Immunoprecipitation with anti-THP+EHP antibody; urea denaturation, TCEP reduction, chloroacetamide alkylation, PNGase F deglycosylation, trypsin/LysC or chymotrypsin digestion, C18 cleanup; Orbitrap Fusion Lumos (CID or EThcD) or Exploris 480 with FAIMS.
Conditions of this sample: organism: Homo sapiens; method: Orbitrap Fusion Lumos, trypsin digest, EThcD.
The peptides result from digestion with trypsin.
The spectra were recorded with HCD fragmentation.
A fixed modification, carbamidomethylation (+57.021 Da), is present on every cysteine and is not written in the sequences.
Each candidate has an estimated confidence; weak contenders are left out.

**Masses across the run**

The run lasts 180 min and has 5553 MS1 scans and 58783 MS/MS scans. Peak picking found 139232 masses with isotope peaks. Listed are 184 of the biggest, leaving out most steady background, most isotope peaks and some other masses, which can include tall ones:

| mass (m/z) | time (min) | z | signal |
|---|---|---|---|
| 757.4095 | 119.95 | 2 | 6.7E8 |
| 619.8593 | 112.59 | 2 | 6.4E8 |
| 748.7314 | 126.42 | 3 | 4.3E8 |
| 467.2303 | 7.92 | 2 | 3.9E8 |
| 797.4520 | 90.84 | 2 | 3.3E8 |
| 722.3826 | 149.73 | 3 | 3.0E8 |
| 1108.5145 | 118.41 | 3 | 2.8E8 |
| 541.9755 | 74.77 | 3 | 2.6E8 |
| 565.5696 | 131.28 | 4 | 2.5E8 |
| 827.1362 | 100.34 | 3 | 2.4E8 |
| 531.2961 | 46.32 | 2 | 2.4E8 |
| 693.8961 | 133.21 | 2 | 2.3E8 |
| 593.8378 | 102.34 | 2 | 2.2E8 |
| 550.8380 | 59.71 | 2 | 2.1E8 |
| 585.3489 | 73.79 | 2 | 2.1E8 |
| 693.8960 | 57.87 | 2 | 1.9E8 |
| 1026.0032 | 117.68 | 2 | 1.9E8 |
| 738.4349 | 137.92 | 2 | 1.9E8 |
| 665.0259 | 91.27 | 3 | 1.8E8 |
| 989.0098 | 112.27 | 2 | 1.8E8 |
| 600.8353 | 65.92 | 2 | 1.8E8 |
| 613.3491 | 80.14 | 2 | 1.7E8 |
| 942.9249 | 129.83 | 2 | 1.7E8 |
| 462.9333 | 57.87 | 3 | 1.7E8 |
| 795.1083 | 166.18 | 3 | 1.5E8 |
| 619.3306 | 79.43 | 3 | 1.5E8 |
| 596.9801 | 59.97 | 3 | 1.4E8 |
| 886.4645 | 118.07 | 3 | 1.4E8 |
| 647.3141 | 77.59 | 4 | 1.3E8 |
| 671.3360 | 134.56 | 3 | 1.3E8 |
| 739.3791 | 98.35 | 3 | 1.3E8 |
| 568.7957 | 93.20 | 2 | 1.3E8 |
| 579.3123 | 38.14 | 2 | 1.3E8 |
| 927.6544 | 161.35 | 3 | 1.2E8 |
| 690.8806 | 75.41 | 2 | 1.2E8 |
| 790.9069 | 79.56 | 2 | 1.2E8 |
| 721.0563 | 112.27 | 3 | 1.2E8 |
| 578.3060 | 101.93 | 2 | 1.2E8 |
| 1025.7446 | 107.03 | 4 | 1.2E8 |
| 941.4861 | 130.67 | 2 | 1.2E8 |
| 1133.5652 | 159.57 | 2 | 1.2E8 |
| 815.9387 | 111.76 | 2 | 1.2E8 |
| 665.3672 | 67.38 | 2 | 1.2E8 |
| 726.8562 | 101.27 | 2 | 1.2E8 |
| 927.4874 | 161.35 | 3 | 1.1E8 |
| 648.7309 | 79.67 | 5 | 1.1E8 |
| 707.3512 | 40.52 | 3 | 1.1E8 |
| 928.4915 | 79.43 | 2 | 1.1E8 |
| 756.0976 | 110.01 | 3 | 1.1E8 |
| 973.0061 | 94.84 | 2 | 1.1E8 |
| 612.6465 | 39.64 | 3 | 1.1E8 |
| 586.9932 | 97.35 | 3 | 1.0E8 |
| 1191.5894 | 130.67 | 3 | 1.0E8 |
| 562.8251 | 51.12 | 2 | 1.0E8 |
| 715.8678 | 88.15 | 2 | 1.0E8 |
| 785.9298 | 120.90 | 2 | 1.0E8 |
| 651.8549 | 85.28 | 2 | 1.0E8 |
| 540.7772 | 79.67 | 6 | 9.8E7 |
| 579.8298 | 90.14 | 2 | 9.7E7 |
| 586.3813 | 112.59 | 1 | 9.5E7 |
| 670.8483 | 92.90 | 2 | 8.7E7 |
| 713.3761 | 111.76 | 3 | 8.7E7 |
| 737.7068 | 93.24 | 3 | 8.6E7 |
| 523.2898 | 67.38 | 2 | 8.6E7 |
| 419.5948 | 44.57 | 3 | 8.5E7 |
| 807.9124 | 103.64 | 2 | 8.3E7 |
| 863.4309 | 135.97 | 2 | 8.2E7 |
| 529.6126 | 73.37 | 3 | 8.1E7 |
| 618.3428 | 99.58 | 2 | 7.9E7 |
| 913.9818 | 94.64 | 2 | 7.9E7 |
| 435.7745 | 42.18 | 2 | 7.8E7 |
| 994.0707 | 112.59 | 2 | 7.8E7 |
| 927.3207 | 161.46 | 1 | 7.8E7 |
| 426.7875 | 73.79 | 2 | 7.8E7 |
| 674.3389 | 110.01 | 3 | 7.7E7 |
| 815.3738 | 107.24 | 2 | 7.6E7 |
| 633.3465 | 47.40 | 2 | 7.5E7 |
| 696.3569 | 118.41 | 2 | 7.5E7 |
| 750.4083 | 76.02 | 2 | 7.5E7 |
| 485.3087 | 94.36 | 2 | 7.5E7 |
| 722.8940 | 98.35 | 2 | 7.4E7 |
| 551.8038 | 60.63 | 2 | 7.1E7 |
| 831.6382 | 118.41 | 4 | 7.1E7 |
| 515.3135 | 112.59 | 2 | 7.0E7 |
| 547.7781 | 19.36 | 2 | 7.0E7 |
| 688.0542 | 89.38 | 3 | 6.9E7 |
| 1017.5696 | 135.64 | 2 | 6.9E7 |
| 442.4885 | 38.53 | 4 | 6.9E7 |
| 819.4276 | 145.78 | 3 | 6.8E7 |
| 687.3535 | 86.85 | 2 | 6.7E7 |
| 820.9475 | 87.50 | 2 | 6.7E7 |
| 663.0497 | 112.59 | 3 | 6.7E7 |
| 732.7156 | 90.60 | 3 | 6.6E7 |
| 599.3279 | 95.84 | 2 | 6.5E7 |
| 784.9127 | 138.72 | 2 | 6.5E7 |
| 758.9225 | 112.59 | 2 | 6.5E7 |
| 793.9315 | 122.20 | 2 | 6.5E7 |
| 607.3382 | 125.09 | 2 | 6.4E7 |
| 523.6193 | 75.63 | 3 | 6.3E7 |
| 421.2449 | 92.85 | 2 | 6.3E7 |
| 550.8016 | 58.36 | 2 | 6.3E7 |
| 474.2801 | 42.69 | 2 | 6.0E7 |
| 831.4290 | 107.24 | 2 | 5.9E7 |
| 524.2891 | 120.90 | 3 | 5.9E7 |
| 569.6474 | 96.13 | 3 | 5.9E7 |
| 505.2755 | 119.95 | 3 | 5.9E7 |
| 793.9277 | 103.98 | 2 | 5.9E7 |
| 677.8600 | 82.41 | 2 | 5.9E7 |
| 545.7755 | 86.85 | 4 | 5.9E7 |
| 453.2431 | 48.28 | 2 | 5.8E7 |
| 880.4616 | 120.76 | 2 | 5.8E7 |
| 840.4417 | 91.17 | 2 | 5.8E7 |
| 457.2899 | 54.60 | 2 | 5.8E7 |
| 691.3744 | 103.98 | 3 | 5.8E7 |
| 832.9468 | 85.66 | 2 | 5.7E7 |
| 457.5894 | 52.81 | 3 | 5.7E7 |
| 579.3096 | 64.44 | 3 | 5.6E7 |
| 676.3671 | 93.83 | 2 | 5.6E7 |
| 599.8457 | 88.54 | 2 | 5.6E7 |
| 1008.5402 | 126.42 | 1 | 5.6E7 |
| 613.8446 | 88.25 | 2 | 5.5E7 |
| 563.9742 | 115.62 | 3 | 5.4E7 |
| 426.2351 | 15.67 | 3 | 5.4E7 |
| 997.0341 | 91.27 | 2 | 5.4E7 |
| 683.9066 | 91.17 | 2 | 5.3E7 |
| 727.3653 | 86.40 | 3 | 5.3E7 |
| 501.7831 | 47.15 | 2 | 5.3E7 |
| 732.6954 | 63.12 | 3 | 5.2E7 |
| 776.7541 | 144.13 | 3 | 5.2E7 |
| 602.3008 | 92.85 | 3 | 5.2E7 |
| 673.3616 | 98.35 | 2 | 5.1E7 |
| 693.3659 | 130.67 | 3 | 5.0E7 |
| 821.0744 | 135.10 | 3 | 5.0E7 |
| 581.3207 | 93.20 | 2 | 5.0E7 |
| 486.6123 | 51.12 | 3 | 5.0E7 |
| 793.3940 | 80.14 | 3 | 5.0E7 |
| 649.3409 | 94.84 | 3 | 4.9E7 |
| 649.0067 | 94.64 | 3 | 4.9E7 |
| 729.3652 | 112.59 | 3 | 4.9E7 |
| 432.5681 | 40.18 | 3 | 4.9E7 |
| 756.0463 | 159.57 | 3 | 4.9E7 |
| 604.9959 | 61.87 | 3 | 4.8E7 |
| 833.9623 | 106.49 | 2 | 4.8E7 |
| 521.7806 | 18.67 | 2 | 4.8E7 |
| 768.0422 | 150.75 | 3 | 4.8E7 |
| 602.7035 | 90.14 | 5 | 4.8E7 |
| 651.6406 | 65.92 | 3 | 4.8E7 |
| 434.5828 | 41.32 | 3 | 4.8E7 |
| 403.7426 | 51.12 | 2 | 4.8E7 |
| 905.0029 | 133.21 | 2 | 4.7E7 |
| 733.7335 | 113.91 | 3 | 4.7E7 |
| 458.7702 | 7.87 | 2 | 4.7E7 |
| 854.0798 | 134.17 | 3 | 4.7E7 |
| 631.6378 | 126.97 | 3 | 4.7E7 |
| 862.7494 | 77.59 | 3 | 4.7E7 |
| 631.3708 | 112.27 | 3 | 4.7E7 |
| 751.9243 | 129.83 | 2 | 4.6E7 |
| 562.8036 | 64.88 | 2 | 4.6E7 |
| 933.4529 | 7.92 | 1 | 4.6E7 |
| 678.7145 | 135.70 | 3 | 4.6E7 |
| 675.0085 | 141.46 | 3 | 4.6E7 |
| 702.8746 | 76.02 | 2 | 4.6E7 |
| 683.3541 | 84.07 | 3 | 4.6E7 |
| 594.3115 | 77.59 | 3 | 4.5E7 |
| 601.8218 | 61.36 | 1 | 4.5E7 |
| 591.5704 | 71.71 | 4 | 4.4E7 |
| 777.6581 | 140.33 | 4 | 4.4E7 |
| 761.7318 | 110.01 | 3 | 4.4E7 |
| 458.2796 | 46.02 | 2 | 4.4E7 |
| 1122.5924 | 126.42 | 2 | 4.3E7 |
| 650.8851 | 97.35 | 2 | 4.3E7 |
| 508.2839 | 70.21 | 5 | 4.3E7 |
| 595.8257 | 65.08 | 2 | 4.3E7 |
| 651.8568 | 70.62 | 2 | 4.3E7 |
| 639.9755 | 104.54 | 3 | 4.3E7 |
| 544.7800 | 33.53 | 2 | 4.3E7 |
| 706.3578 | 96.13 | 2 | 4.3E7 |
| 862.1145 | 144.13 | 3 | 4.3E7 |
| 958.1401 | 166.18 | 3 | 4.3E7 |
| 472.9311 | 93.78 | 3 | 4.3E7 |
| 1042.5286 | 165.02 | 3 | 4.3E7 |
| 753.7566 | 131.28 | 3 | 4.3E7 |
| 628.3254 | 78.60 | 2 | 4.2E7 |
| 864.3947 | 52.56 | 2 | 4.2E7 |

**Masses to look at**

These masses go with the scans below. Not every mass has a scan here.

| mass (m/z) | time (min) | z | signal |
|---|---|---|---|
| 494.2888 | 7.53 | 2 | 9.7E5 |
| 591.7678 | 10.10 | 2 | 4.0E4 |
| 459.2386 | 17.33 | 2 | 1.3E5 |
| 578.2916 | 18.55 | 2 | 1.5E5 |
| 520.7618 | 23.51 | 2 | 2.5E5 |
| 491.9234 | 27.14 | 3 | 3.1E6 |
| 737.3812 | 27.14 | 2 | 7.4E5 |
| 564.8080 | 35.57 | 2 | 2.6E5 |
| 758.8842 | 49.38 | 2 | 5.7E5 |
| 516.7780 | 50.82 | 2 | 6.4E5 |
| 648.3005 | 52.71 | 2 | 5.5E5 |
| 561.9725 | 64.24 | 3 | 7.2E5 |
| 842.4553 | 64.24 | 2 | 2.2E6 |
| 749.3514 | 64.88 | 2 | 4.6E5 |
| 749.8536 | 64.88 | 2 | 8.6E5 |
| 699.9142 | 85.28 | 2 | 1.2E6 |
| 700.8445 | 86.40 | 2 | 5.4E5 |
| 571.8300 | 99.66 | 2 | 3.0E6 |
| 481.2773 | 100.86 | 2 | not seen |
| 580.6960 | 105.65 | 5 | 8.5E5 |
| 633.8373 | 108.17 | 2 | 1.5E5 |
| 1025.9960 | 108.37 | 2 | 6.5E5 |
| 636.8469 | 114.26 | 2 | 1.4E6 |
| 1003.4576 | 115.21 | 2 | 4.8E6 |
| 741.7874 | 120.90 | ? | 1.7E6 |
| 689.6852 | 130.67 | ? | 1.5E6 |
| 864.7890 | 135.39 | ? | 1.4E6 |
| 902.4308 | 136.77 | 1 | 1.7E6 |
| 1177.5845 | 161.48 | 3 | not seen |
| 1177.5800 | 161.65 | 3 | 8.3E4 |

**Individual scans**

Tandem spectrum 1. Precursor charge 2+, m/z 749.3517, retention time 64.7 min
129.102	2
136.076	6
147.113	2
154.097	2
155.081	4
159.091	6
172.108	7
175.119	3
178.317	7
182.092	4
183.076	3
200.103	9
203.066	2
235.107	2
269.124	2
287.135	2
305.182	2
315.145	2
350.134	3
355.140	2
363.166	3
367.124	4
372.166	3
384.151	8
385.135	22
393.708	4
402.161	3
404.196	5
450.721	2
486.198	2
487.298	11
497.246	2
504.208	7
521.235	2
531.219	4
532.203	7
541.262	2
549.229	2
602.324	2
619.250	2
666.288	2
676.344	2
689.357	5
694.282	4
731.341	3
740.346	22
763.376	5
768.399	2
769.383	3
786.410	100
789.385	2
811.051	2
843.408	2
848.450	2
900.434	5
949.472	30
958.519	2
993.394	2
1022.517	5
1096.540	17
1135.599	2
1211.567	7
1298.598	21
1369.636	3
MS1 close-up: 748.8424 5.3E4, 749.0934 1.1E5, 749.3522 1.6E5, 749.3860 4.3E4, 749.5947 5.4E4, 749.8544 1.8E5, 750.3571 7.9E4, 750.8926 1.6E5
Top hit: QASDFYPSDLQAR
Probability: 0.99
Interpreted peaks: immonium Y 136.08, a2+ 172.11, y1+ 175.12, b2-H2O+ 182.09, b2-NH3+ 183.08, b2+ 200.10, internal-SD 203.07, b3-H2O+ 269.12, b3+ 287.14, internal-SDF 350.13, b4-H2O+ 384.15, b4-NH3+ 385.14, y7++ 393.71, b4+ 402.16, y4+ 487.30, a5+ 521.24, b5-H2O+ 531.22, b5-NH3+ 532.20, internal-PSDLQ 541.26, b5+ 549.23, y5+ 602.32, y6+ 689.36, b6-H2O+ 694.28, prec-H2O++ 740.35, y7-H2O+ 768.40, y7-NH3+ 769.38, y7+ 786.41, y8+ 949.47, b9-H2O+ 993.39, y9+ 1096.54, y10+ 1211.57, y11+ 1298.60, y12+ 1369.64
Likely interfering peptide: QGWQYM(+15.99)DDLHQNIGQYVHSGSKPCK, 4+, precursor 748.84. Ions: y1+ 147.11, b3+ 372.17, y3+ 404.20, y6+ 676.34, y7+ 763.38, y8+ 900.43

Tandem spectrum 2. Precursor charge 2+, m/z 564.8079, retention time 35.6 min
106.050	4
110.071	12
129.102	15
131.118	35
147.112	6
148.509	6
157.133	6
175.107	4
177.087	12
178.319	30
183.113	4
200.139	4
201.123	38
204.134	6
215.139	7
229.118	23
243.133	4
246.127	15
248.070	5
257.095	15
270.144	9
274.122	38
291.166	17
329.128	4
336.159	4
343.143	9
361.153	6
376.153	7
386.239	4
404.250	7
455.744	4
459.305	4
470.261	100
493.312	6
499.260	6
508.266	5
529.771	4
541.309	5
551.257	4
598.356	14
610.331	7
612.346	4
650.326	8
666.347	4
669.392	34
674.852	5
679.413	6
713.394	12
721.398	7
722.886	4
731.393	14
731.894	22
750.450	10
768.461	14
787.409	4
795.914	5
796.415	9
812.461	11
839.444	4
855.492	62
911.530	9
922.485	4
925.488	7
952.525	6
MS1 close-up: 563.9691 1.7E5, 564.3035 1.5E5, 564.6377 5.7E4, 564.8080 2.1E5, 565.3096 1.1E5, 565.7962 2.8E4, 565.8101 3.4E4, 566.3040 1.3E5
Top hit: LCSVAKPPVAS
Probability: 0.99
Interpreted peaks: y1+ 106.05, y2+ 177.09, internal-AK 200.14, a2+ 246.13, internal-CS 248.07, b2+ 274.12, y6-NH3++ 291.17, b3-H2O+ 343.14, b3+ 361.15, internal-SVAK 386.24, y5+ 470.26, y10-H2O++ 499.26, y10++ 508.27, y6+ 598.36, y7+ 669.39, y8-H2O+ 750.45, y8+ 768.46, y9+ 855.49, b9+ 952.53
Likely interfering peptide: VELENGHVVTAHISGK, 3+, precursor 563.97. Ions: y1+ 147.11, y2+ 204.13, b2+ 229.12, y4+ 404.25, y5+ 541.31, y6+ 612.35, y7+ 713.39, y8+ 812.46, y9+ 911.53

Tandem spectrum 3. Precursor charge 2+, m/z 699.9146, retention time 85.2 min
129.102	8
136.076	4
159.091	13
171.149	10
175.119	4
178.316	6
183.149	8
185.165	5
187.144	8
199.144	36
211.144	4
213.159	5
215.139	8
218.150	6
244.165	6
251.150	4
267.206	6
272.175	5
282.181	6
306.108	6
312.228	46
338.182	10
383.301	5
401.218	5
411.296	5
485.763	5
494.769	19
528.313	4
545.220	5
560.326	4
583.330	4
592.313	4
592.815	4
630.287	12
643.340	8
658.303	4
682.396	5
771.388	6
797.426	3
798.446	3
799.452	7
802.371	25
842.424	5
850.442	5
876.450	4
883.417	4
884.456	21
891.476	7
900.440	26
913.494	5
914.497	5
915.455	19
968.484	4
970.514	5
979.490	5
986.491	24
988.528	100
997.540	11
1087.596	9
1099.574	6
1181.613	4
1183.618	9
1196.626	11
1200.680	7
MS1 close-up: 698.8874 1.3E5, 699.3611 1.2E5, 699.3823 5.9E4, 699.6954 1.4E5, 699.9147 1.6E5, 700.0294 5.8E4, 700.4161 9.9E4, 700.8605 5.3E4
Top hit: VVIVPGTSSDILAK
Probability: 0.90
Interpreted peaks: y1-H2O+ 129.10, a2+ 171.15, b2+ 199.14, y2+ 218.15, b3+ 312.23, a4+ 383.30, b4+ 411.30, y10-H2O++ 485.76, y10++ 494.77, internal-PGTSSD 545.22, y9+ 891.48, y10-H2O+ 970.51, y10+ 988.53, y11+ 1087.60, y12+ 1200.68

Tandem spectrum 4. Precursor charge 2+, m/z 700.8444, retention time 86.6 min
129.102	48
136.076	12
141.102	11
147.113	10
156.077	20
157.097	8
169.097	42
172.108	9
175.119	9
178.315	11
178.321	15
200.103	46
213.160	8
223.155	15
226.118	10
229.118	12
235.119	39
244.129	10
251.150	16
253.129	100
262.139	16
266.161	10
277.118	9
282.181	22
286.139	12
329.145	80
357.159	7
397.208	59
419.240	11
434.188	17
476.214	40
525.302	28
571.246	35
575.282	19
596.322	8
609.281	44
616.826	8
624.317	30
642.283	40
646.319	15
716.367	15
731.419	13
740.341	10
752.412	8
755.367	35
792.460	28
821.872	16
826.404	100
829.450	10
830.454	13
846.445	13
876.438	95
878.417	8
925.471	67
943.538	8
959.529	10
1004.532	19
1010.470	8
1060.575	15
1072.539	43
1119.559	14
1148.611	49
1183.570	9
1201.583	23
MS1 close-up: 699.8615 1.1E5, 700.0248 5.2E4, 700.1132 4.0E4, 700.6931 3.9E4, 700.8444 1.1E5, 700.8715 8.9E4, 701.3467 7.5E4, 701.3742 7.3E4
Top hit: (+43.01)-GVEFVALAHGDDK
Probability: 0.90
Interpreted peaks: y1-H2O+ 129.10, y1+ 147.11, a2+ 172.11, b2+ 200.10, y2-H2O+ 244.13, y2+ 262.14, b3+ 329.15, y4+ 434.19, b4+ 476.21, y5+ 571.25, b5+ 575.28, y6+ 642.28, b6+ 646.32, y7+ 755.37, y8+ 826.40, y9+ 925.47, y10+ 1072.54, y11-H2O+ 1183.57, y11+ 1201.58

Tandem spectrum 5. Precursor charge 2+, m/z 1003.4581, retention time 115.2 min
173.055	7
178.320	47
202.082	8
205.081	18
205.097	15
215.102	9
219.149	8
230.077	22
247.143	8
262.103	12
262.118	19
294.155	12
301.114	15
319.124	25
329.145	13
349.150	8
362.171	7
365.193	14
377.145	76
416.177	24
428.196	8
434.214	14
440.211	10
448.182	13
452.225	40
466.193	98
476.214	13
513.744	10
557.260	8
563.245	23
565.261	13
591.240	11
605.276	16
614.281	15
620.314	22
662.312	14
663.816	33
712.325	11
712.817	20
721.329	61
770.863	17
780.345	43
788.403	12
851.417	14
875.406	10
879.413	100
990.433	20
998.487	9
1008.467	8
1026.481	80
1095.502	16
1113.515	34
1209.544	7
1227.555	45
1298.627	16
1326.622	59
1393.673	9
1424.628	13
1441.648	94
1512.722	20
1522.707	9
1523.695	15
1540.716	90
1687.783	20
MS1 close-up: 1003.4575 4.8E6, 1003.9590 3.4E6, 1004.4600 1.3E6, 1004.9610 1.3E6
Top hit: VGHASPACVFSNVDVFGGDA
Probability: 0.99
Interpreted peaks: internal-GD 173.06, internal-SN 202.08, y2+ 205.08, internal-FG 205.10, internal-VD 215.10, internal-VF-CO 219.15, internal-GGD 230.08, internal-VF 247.14, y3+ 262.10, internal-FGG 262.12, b3+ 294.16, y4-H2O+ 301.11, y4+ 319.12, internal-NVD 329.15, internal-FSN 349.15, internal-DVF 362.17, b4+ 365.19, internal-FGGD 377.15, internal-SNVD 416.18, internal-PACV 428.20, b5-H2O+ 434.21, y5-H2O+ 448.18, b5+ 452.23, y5+ 466.19, b10++ 513.74, b11++ 557.26, y6+ 565.26, b12-H2O++ 605.28, b12++ 614.28, b7+ 620.31, b13++ 663.82, b14-H2O++ 712.33, b14-NH3++ 712.82, b14++ 721.33, b15++ 770.86, b8+ 780.35, a9+ 851.42, b9+ 879.41, a10+ 998.49, b10-H2O+ 1008.47, b10+ 1026.48, b11-H2O+ 1095.50, b11+ 1113.52, b12-H2O+ 1209.54, b12+ 1227.56, a13+ 1298.63, b13+ 1326.62, b14-NH3+ 1424.63, b14+ 1441.65, a15+ 1512.72, b15-H2O+ 1522.71, b15-NH3+ 1523.70, b15+ 1540.72, b16+ 1687.78

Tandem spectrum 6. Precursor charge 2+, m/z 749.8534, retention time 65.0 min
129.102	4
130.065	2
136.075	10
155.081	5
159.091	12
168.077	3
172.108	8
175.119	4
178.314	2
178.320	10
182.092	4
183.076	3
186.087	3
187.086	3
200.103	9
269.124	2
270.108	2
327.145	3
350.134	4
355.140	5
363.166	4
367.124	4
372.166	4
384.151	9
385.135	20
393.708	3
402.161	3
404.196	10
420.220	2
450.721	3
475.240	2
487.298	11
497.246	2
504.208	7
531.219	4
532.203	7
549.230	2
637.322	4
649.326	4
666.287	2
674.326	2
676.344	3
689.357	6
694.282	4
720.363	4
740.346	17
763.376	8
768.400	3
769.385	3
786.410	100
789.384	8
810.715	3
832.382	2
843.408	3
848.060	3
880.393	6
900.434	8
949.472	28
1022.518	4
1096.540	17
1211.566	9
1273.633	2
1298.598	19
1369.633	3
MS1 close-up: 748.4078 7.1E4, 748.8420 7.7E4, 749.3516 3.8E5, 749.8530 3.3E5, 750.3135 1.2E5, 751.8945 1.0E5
Top hit: QASDFYPSDLQAR at M+1
Probability: 0.99
Interpreted peaks: immonium Y 136.08, a2+ 172.11, y1+ 175.12, b2-H2O+ 182.09, b2-NH3+ 183.08, b2+ 200.10, b3-H2O+ 269.12, b3-NH3+ 270.11, internal-SDF 350.13, b4-H2O+ 384.15, b4-NH3+ 385.14, y7++ 393.71, b4+ 402.16, y8++ 475.24, y4+ 487.30, b5-H2O+ 531.22, b5-NH3+ 532.20, b5+ 549.23, y6+ 689.36, b6-H2O+ 694.28, prec-H2O++ 740.35, y7-H2O+ 768.40, y7-NH3+ 769.39, y7+ 786.41, y8+ 949.47, y9+ 1096.54, y10+ 1211.57, y11+ 1298.60, y12+ 1369.63

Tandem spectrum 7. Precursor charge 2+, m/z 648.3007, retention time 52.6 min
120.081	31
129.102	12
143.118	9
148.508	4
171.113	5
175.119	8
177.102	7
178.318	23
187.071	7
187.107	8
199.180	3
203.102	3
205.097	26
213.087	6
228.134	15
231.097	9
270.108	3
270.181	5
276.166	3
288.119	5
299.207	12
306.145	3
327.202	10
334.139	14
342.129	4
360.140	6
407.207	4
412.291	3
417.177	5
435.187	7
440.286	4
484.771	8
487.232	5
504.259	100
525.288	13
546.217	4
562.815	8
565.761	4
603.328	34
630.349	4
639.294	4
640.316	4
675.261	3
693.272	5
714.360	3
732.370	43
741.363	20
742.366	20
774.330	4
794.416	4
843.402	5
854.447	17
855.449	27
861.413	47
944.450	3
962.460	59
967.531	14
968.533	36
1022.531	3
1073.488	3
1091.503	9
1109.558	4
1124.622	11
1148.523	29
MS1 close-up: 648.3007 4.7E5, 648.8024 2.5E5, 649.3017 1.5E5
Top hit: FGETEEVPMTR
Probability: 0.99
Interpreted peaks: immonium F 120.08, y1+ 175.12, a2+ 177.10, internal-GE 187.07, internal-ET-CO 203.10, b2+ 205.10, internal-ET-H2O 213.09, internal-ET 231.10, internal-GET-H2O 270.11, y2+ 276.17, internal-GET 288.12, a3+ 306.15, b3+ 334.14, internal-ETE-H2O 342.13, internal-ETE 360.14, y3+ 407.21, b4-H2O+ 417.18, b4+ 435.19, y4-NH3+ 487.23, y4+ 504.26, b5-H2O+ 546.22, y10-H2O++ 565.76, y5+ 603.33, prec-H2O++ 639.29, b6-H2O+ 675.26, b6+ 693.27, y6-H2O+ 714.36, y6+ 732.37, b7-H2O+ 774.33, y7-H2O+ 843.40, y7+ 861.41, y8-H2O+ 944.45, y8+ 962.46, y9-H2O+ 1073.49, y9+ 1091.50, y10+ 1148.52
Likely interfering peptide: GIGVLITDHNVR, 2+, precursor 647.37. Ions: b2+ 171.11, b3+ 228.13, b4+ 327.20, b5+ 440.29, y4+ 525.29, y5+ 640.32, y6+ 741.36, y7+ 854.45, y8+ 967.53

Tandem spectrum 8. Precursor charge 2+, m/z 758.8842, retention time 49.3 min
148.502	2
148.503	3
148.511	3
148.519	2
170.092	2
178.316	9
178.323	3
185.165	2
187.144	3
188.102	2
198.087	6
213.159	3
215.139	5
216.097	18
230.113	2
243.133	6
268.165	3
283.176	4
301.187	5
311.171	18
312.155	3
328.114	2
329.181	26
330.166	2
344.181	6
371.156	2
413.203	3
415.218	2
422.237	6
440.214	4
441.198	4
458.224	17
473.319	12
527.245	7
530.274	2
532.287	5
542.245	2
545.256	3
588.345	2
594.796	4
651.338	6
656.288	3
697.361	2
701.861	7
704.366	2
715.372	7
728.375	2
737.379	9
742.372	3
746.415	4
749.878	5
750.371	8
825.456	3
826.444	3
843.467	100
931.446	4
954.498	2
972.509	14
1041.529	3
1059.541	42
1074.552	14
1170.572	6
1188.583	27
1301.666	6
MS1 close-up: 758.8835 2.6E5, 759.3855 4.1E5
Top hit: (+43.01)-ATLESEPGTDGLRK
Probability: 0.75
Interpreted peaks: internal-TL-CO 187.14, a2+ 188.10, b2-H2O+ 198.09, internal-TL 215.14, b2+ 216.10, internal-LE 243.13, a3+ 301.19, b3-H2O+ 311.17, internal-LES-H2O 312.16, b3+ 329.18, internal-LES 330.17, internal-TLE 344.18, internal-SEPG 371.16, y8++ 422.24, b4-H2O+ 440.21, b4+ 458.22, y4+ 473.32, b5-H2O+ 527.25, y10++ 530.27, b5+ 545.26, y5+ 588.35, y11++ 594.80, y12++ 651.34, b6-H2O+ 656.29, y13++ 701.86, y7+ 746.42, prec-H2O++ 749.88, prec-NH3++ 750.37, y8-H2O+ 825.46, y8-NH3+ 826.44, y8+ 843.47, y9-H2O+ 954.50, y9+ 972.51, y10-H2O+ 1041.53, y10+ 1059.54, y11-H2O+ 1170.57, y11+ 1188.58, y12+ 1301.67

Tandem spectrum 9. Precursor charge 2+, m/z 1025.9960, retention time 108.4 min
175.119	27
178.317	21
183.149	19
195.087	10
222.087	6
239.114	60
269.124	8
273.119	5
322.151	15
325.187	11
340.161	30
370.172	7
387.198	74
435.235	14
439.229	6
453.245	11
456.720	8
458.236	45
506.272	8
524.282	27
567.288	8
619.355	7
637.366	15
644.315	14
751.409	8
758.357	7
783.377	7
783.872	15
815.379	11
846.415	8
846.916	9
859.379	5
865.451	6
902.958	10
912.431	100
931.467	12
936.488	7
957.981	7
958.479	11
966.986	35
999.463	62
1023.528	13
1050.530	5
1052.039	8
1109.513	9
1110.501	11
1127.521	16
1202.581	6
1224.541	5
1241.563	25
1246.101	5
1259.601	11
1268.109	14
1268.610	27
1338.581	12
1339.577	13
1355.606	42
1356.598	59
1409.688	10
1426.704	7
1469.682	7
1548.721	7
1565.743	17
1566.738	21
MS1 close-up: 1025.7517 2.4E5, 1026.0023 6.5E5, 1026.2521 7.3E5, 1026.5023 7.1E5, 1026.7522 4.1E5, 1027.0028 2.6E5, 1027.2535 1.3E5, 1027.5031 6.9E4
Top hit: not identified

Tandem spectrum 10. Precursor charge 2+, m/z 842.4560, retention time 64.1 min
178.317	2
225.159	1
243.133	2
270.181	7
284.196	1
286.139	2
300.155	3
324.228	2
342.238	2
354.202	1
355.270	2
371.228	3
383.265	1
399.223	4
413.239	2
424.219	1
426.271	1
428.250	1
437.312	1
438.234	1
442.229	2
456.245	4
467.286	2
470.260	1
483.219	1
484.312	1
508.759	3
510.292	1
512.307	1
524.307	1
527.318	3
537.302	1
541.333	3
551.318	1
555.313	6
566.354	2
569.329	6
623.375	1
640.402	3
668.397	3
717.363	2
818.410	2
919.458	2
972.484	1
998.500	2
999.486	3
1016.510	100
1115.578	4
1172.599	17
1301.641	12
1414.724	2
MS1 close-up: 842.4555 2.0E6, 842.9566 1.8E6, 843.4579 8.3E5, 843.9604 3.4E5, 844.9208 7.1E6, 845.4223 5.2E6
Top hit: VGIIEGVPTTTNAQQR
Probability: 0.99
Interpreted peaks: internal-IE 243.13, b3+ 270.18, internal-GII 284.20, internal-EGV 286.14, internal-IEG 300.16, a4+ 355.27, b4+ 383.27, internal-IEGV 399.22, internal-GIIE 413.24, a5+ 484.31, y9++ 508.76, b5+ 512.31, a6+ 541.33, b6-H2O+ 551.32, b6+ 569.33, a7+ 640.40, b7+ 668.40, y6+ 717.36, y7+ 818.41, y8+ 919.46, y9-H2O+ 998.50, y9-NH3+ 999.49, y9+ 1016.51, y10+ 1115.58, y11+ 1172.60, y12+ 1301.64, y13+ 1414.72

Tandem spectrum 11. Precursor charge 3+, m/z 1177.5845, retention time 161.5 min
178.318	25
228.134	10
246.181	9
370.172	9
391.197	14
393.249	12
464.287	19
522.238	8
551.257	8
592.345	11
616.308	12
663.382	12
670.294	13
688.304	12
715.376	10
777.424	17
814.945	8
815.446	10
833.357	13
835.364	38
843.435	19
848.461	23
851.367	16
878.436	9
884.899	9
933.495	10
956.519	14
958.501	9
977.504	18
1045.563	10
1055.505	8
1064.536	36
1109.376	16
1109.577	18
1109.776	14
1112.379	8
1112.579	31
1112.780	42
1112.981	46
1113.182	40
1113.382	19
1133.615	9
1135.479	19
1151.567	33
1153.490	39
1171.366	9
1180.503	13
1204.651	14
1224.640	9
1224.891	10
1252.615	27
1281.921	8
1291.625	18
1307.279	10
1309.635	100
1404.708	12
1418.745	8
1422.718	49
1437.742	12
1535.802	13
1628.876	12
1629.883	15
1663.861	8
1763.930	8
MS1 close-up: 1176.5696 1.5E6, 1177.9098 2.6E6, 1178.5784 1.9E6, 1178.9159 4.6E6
Top hit: AGAAGSSWYSSQPTGNFVVQILGTSSEANAQAFVK
Probability: 0.99
Interpreted peaks: internal-VQ 228.13, y2+ 246.18, internal-PTGN 370.17, y3+ 393.25, y4+ 464.29, y5+ 592.35, internal-PTGNFV 616.31, y6+ 663.38, b8-H2O+ 670.29, b8+ 688.30, y7+ 777.42, b9-H2O+ 833.36, y8+ 848.46, b9+ 851.37, y9+ 977.50, y10+ 1064.54, b12-H2O+ 1135.48, y11+ 1151.57, b12+ 1153.49, y12+ 1252.62, y13-H2O+ 1291.63, y13+ 1309.64, y14-H2O+ 1404.71, y14+ 1422.72, y15+ 1535.80, y16+ 1663.86

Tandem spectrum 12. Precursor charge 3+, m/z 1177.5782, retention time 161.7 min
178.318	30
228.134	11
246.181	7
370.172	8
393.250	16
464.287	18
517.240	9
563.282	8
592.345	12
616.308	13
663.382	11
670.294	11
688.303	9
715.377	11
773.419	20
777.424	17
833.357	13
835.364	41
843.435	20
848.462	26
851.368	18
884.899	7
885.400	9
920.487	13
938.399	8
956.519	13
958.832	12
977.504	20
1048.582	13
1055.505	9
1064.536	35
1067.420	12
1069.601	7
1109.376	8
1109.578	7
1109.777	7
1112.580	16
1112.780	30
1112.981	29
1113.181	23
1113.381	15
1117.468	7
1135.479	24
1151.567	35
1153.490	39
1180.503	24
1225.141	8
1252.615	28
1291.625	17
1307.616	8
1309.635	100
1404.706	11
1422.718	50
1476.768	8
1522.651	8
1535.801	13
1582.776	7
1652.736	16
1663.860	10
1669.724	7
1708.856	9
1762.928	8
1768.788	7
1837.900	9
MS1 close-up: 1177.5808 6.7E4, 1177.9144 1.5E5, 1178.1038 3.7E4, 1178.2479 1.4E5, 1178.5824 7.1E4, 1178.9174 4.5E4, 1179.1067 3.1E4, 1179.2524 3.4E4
Same precursor as scan 11 and at about the same time. The peaks in common include that scan's y9+, y10+, y11+, y12+, y13+, y14+, y15+ and y16+.
Top hit: AGAAGSSWYSSQPTGNFVVQILGTSSEANAQAFVK
Probability: 0.99
Interpreted peaks: internal-VQ 228.13, y2+ 246.18, internal-PTGN 370.17, y3+ 393.25, y4+ 464.29, internal-PTGNF 517.24, y5+ 592.35, internal-PTGNFV 616.31, y6+ 663.38, b8-H2O+ 670.29, b8+ 688.30, y7+ 777.42, b9-H2O+ 833.36, y8+ 848.46, b9+ 851.37, b10+ 938.40, y9+ 977.50, y10+ 1064.54, b12-H2O+ 1135.48, y11+ 1151.57, b12+ 1153.49, y12+ 1252.62, y13-H2O+ 1291.63, y13+ 1309.64, y14-H2O+ 1404.71, y14+ 1422.72, b16+ 1522.65, y15+ 1535.80, y16+ 1663.86, b17+ 1669.72, y17+ 1762.93, b18+ 1768.79
Likely interfering peptide: FSGLIETMDEAIKFPIWTEK, 2+, precursor 1178.10. Ions: y4+ 563.28, y6+ 773.42, y7+ 920.49, y8+ 1048.58, b12+ 1307.62, y12+ 1476.77, b14+ 1582.78, y14+ 1708.86, y15+ 1837.90

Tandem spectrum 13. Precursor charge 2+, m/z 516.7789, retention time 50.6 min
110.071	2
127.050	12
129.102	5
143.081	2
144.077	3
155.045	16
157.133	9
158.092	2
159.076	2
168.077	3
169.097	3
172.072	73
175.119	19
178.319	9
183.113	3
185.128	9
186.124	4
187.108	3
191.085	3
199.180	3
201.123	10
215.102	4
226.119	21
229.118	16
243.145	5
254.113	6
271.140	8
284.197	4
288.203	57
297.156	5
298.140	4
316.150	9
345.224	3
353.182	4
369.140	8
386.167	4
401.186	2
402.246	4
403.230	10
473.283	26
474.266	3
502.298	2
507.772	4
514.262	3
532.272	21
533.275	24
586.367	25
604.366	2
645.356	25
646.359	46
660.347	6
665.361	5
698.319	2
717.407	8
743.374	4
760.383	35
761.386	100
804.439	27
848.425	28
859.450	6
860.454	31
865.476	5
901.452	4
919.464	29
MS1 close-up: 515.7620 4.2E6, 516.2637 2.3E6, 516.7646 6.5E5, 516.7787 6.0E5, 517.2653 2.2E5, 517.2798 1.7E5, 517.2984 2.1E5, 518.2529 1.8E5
Top hit: LDSMIAQVR
Probability: 0.99
Interpreted peaks: y1-NH3+ 158.09, y1+ 175.12, a2+ 201.12, b2+ 229.12, b3-H2O+ 298.14, b3+ 316.15, y3+ 402.25, y4+ 473.28, prec-H2O++ 507.77, y5+ 586.37, y6+ 717.41, y7+ 804.44, y8-H2O+ 901.45, y8+ 919.46
Likely interfering peptide: GNVDIEDLR, 2+, precursor 515.76. Ions: b2+ 172.07, b3+ 271.14, y2+ 288.20, b4+ 386.17, y3+ 403.23, y4+ 532.27, y5+ 645.36, y6+ 760.38, y7+ 859.45

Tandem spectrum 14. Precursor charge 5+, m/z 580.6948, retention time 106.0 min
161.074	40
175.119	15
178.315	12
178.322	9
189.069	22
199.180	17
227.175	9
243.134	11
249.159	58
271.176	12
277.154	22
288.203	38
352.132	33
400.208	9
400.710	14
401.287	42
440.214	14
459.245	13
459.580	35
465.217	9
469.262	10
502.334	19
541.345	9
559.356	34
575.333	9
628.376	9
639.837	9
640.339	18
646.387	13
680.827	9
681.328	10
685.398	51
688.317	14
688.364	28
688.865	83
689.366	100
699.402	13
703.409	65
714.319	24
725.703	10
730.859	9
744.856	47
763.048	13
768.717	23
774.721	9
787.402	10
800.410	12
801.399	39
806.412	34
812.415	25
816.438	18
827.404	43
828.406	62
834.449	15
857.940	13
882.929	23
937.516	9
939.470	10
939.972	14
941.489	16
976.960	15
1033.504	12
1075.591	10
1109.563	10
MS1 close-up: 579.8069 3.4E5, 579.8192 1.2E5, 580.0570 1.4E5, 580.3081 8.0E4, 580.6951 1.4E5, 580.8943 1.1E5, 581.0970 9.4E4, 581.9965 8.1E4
Top hit: GMYLLEEDTKEAAHHVQLMGSGTILR
Probability: 0.99
Interpreted peaks: a2+ 161.07, y1+ 175.12, b2+ 189.07, y2-NH3+ 271.18, y2+ 288.20, b3+ 352.13, y3+ 401.29, b4+ 465.22, y4+ 502.33, y5-H2O+ 541.35, y5+ 559.36, y6-H2O+ 628.38, y6+ 646.39, y7-H2O+ 685.40, y7+ 703.41, y21+++ 774.72, y22+++ 812.42, y8-H2O+ 816.44, y8+ 834.45, b17++ 976.96, b18++ 1033.50, y10+ 1075.59

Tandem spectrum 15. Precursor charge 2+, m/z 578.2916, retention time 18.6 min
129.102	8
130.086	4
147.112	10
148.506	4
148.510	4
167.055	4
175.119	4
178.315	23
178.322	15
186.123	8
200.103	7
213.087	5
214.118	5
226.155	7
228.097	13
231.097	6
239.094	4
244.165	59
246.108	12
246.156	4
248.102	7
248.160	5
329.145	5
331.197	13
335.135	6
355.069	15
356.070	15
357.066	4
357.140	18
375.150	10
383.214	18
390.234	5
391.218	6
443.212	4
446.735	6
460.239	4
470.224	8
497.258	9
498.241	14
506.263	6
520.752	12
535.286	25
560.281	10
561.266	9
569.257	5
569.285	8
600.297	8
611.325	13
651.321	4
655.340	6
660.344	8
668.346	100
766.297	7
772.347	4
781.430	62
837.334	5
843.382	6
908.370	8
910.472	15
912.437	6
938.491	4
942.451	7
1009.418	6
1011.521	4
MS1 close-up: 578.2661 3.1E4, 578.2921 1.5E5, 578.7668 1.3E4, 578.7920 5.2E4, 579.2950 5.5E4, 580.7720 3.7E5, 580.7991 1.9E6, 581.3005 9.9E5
Top hit: SGTELGLDHAR
Probability: 0.99
Interpreted peaks: y1+ 175.12, internal-TE-H2O 213.09, b3-H2O+ 228.10, internal-TE 231.10, b3+ 246.11, y2+ 246.16, b4-H2O+ 357.14, b4+ 375.15, y3+ 383.21, y7++ 391.22, y8-H2O++ 446.74, b5-H2O+ 470.22, y9-H2O++ 497.26, y4+ 498.24, y9++ 506.26, prec-H2O++ 569.29, y5+ 611.33, y6-NH3+ 651.32, y6+ 668.35, y7+ 781.43, y8+ 910.47, y9+ 1011.52
Likely interfering peptide: NVVAGDPSPDGK, 2+, precursor 578.29. Ions: y1+ 147.11, b2+ 214.12, y6+ 600.30, y8+ 772.35, y9+ 843.38, y10+ 942.45

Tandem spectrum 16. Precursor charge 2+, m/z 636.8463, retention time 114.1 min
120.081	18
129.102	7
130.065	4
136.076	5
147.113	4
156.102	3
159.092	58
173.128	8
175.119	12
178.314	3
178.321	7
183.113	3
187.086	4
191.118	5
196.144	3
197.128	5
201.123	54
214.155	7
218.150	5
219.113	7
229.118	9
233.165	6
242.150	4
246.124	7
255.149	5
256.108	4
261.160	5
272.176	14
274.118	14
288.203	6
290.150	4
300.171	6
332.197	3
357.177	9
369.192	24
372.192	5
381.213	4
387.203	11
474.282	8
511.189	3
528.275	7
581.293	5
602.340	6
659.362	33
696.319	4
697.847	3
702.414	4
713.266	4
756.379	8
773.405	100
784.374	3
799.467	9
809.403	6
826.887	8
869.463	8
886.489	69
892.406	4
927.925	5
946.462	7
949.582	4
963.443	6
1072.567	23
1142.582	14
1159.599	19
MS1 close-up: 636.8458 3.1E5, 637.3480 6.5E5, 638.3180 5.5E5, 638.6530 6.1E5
Top hit: LSWLNGQWLR
Probability: 0.90
Other candidates: LSWLNGQWIR (confidence 0.10)
Interpreted peaks, taking the likeliest candidate: immonium W 159.09, a2+ 173.13, y1+ 175.12, b2-H2O+ 183.11, b2+ 201.12, internal-SW-CO 246.12, internal-SW-H2O 256.11, internal-WL-CO 272.18, internal-SW 274.12, y2+ 288.20, internal-WL 300.17, b3-H2O+ 369.19, b3+ 387.20, y3+ 474.28, y8-NH3++ 528.28, y4+ 602.34, y5+ 659.36, y6-NH3+ 756.38, y6+ 773.41, y7-NH3+ 869.46, y7+ 886.49, y8+ 1072.57, y9-NH3+ 1142.58, y9+ 1159.60
Likely interfering peptide: DIQLFAAMSGDHNPVHLDAEYAK, 4+, precursor 636.31. Ions: y1+ 147.11, y2+ 218.15, b2+ 229.12, b3+ 357.18, y3+ 381.21, y5+ 581.29, y6+ 696.32, y7+ 809.40, y8+ 946.46

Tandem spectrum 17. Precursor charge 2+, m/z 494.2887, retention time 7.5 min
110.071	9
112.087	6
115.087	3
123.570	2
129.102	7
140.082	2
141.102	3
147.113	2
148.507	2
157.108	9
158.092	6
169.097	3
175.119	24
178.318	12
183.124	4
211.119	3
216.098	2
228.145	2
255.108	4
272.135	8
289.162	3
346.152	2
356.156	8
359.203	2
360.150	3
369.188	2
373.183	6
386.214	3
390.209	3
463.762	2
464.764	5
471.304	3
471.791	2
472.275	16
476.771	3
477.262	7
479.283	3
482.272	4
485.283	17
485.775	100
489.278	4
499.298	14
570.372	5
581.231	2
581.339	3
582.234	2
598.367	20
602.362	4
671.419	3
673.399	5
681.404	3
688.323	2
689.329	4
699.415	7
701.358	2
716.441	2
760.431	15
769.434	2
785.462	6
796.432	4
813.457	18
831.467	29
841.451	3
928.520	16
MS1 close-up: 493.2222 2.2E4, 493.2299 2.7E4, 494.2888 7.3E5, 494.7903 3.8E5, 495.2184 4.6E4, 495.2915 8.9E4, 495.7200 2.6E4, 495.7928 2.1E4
Top hit: RASAIVTNR
Probability: 0.99
Interpreted peaks: immonium R-NH3 112.09, y1-H2O+ 157.11, y1-NH3+ 158.09, y1+ 175.12, b2-NH3+ 211.12, internal-TN 216.10, b2+ 228.15, y2-NH3+ 272.14, y2+ 289.16, b4-NH3+ 369.19, y3-NH3+ 373.18, b4+ 386.21, y3+ 390.21, a5+ 471.30, b5-NH3+ 482.27, prec-H2O++ 485.28, prec-NH3++ 485.78, y4+ 489.28, b5+ 499.30, a6+ 570.37, b6-NH3+ 581.34, b6+ 598.37, y5+ 602.36, a7+ 671.42, y6+ 673.40, b7-H2O+ 681.40, b7+ 699.42, y7+ 760.43, a8+ 785.46, b8-NH3+ 796.43, b8+ 813.46, y8+ 831.47

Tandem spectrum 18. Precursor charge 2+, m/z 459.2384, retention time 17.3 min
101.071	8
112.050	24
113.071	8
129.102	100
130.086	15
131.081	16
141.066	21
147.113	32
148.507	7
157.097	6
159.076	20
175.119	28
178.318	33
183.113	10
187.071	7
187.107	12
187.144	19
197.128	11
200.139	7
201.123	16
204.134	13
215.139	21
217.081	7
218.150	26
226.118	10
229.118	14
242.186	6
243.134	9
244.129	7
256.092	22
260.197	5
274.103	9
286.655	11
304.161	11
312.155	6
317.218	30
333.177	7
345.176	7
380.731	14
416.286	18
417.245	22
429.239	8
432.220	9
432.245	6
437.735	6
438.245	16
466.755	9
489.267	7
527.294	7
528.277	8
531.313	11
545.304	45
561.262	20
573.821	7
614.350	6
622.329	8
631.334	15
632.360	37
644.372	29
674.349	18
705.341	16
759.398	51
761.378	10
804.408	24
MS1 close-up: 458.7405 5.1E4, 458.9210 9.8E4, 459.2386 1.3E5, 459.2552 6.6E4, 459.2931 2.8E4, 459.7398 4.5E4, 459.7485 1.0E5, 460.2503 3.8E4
Top hit: GTDVQLER
Probability: 0.99
Interpreted peaks: immonium Q 101.07, a2+ 131.08, b2-H2O+ 141.07, b2+ 159.08, y1+ 175.12, b3-H2O+ 256.09, b3+ 274.10, y2+ 304.16, y3+ 417.25, y4-H2O+ 527.29, y4-NH3+ 528.28, y4+ 545.30, y5+ 644.37, y6+ 759.40

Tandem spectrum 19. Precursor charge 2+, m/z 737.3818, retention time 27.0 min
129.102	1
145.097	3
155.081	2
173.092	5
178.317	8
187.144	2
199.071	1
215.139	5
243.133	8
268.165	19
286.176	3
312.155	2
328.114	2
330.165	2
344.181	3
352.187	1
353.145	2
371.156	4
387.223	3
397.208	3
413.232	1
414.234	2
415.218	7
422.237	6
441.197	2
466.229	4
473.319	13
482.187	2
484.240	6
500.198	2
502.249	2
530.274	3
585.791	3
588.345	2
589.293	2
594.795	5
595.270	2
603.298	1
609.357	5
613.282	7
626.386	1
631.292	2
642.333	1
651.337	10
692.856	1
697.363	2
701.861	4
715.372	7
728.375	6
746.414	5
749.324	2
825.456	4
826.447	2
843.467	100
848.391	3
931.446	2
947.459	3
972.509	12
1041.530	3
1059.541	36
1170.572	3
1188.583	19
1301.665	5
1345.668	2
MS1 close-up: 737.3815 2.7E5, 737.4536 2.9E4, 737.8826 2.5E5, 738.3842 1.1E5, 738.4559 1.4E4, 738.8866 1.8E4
Top hit: ATLESEPGTDGLRK
Probability: 0.99
Interpreted peaks: y1-H2O+ 129.10, a2+ 145.10, b2-H2O+ 155.08, b2+ 173.09, internal-TL-CO 187.14, internal-TL 215.14, internal-LE 243.13, b3-H2O+ 268.17, b3+ 286.18, internal-LES-H2O 312.16, internal-LES 330.17, internal-TLE 344.18, internal-SEPG 371.16, a4+ 387.22, b4-H2O+ 397.21, y8-H2O++ 413.23, b4+ 415.22, y8++ 422.24, y4+ 473.32, b5-H2O+ 484.24, b5+ 502.25, y10++ 530.27, y11-H2O++ 585.79, y5+ 588.35, y11++ 594.80, a6+ 603.30, b6-H2O+ 613.28, b6+ 631.29, y12-H2O++ 642.33, y12++ 651.34, y13-H2O++ 692.86, y13++ 701.86, prec-H2O++ 728.38, y7+ 746.41, y8-H2O+ 825.46, y8-NH3+ 826.45, y8+ 843.47, y9+ 972.51, y10-H2O+ 1041.53, y10+ 1059.54, y11-H2O+ 1170.57, y11+ 1188.58, y12+ 1301.67
Likely interfering peptide: KGEVIVVCGPSGSGK, 2+, precursor 737.39. Ions: b4+ 414.23, y7+ 589.29, b6+ 626.39, y8+ 749.32, y9+ 848.39, y10+ 947.46, y14+ 1345.67

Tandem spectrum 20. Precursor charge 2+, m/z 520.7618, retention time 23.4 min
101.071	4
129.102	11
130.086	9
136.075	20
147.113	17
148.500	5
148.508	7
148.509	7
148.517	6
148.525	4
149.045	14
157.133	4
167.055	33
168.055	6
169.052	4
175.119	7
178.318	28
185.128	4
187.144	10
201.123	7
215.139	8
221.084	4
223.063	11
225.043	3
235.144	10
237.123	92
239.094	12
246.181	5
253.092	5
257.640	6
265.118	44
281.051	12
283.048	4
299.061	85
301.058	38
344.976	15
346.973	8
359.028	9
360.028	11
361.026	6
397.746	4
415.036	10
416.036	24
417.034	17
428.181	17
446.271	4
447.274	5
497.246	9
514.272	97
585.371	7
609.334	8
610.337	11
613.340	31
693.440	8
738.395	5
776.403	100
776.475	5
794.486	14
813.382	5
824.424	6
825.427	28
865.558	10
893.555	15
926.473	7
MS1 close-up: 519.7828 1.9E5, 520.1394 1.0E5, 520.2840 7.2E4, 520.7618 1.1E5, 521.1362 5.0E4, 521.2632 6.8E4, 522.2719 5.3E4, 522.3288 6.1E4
Top hit: TYYVPQNR
Probability: 0.95
Interpreted peaks: immonium Q 101.07, immonium Y 136.08, y1+ 175.12, a2+ 237.12, y4++ 257.64, b2+ 265.12, b3+ 428.18, y4-NH3+ 497.25, y4+ 514.27, y5+ 613.34, y6+ 776.40

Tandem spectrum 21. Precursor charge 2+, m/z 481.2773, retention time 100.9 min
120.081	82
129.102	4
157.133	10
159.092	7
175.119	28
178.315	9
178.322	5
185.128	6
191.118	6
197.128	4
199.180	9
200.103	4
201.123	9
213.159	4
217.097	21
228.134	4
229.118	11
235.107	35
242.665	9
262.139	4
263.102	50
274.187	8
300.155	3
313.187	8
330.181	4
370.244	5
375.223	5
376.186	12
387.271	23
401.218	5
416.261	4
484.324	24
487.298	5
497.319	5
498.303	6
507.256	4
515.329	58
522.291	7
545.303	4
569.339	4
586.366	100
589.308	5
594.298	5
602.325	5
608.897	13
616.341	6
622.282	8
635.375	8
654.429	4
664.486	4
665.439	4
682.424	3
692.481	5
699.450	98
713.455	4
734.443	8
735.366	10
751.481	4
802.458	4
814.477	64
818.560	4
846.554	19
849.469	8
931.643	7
Top hit: FDLAQLVR
Probability: 0.99
Interpreted peaks: immonium F 120.08, internal-LA-CO 157.13, y1+ 175.12, internal-LA 185.13, internal-AQ 200.10, internal-LV 213.16, a2+ 235.11, b2+ 263.10, y2+ 274.19, internal-DLA 300.16, internal-LAQ 313.19, y3-NH3+ 370.24, b3+ 376.19, y3+ 387.27, y4-H2O+ 497.32, y4-NH3+ 498.30, y4+ 515.33, y5-NH3+ 569.34, y5+ 586.37, y6-NH3+ 682.42, y6+ 699.45, y7+ 814.48
Likely interfering peptide: LDVLFLDK, 2+, precursor 481.78. Ions: b2+ 229.12, y2+ 262.14, y3+ 375.22, y4+ 522.29, y5+ 635.38, y6+ 734.44, y7+ 849.47

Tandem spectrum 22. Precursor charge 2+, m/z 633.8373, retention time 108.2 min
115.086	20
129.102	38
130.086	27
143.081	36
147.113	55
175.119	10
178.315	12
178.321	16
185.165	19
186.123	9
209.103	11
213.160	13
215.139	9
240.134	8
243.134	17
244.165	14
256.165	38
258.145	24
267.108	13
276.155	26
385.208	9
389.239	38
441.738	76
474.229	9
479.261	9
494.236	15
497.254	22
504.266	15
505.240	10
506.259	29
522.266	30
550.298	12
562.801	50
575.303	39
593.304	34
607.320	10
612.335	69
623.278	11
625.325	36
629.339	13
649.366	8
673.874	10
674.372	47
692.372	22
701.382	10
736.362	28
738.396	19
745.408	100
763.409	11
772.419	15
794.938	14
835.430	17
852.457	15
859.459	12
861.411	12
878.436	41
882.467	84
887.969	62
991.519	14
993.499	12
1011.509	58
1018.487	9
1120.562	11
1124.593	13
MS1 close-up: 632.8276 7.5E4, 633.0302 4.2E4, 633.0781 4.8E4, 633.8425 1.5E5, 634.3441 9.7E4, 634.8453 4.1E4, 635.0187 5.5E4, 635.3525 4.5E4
Top hit: (+43.01)-VIEHAVADLEK
Probability: 0.85
Interpreted peaks: a1+ 115.09, y1-H2O+ 129.10, y1-NH3+ 130.09, b1+ 143.08, y1+ 147.11, internal-HA 209.10, internal-IE-CO 215.14, internal-IE 243.13, b2+ 256.17, y2-H2O+ 258.15, internal-EH 267.11, y2+ 276.16, b3+ 385.21, y3+ 389.24, y8++ 441.74, y9-H2O++ 497.25, y4+ 504.27, y9++ 506.26, b4+ 522.27, y10++ 562.80, y5+ 575.30, b5+ 593.30, prec-NH3++ 625.33, y6+ 674.37, b6+ 692.37, y7+ 745.41, b7+ 763.41, b8+ 878.44, y8+ 882.47, b9+ 991.52, y9-H2O+ 993.50, y9+ 1011.51, b10+ 1120.56, y10+ 1124.59

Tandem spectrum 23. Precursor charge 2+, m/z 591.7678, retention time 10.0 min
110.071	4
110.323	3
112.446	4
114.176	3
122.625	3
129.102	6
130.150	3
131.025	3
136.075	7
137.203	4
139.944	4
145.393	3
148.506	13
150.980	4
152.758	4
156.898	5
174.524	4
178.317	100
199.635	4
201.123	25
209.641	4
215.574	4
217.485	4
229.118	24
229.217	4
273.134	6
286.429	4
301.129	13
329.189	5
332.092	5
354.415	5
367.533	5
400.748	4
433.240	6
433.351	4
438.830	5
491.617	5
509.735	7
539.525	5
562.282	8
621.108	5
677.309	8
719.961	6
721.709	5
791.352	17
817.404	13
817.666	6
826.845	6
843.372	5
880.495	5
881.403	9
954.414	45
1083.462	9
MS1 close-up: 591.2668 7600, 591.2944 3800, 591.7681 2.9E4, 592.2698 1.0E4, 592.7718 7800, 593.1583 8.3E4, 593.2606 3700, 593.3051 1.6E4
Top hit: VEYNDEQTGK
Probability: 0.99
Interpreted peaks: y1-H2O+ 129.10, immonium Y 136.08, a2+ 201.12, b2+ 229.12, y5-NH3++ 273.13, y4+ 433.24, y5+ 562.28, y6+ 677.31, y7+ 791.35, y8+ 954.41, y9+ 1083.46

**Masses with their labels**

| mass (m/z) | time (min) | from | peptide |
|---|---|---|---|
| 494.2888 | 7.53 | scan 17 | RASAIVTNR |
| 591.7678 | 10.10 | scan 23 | VEYNDEQTGK |
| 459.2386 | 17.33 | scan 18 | GTDVQLER |
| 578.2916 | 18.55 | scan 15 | SGTELGLDHAR |
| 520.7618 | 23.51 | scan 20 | TYYVPQNR |
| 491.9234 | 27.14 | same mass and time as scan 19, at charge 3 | ATLESEPGTDGLRK |
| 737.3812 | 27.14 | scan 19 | ATLESEPGTDGLRK |
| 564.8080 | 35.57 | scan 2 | LCSVAKPPVAS |
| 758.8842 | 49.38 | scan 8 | (+43.01)-ATLESEPGTDGLRK (uncertain) |
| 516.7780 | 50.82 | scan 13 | LDSMIAQVR |
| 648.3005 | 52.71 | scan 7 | FGETEEVPMTR |
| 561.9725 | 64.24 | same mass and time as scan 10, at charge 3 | VGIIEGVPTTTNAQQR |
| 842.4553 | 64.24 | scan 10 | VGIIEGVPTTTNAQQR |
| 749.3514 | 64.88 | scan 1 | QASDFYPSDLQAR |
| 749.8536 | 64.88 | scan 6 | QASDFYPSDLQAR at M+1 |
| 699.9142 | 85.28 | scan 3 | VVIVPGTSSDILAK |
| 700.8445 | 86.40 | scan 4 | (+43.01)-GVEFVALAHGDDK |
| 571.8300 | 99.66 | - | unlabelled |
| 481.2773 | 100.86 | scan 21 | FDLAQLVR |
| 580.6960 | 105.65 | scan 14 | GMYLLEEDTKEAAHHVQLMGSGTILR |
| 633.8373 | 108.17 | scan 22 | (+43.01)-VIEHAVADLEK |
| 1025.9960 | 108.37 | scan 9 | unlabelled |
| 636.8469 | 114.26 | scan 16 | LSWLNGQWLR |
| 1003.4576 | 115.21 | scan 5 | VGHASPACVFSNVDVFGGDA |
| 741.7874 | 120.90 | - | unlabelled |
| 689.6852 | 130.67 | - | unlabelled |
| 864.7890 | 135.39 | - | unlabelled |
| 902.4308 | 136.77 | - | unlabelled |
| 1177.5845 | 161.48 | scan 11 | AGAAGSSWYSSQPTGNFVVQILGTSSEANAQAFVK |
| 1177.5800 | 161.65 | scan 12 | AGAAGSSWYSSQPTGNFVVQILGTSSEANAQAFVK |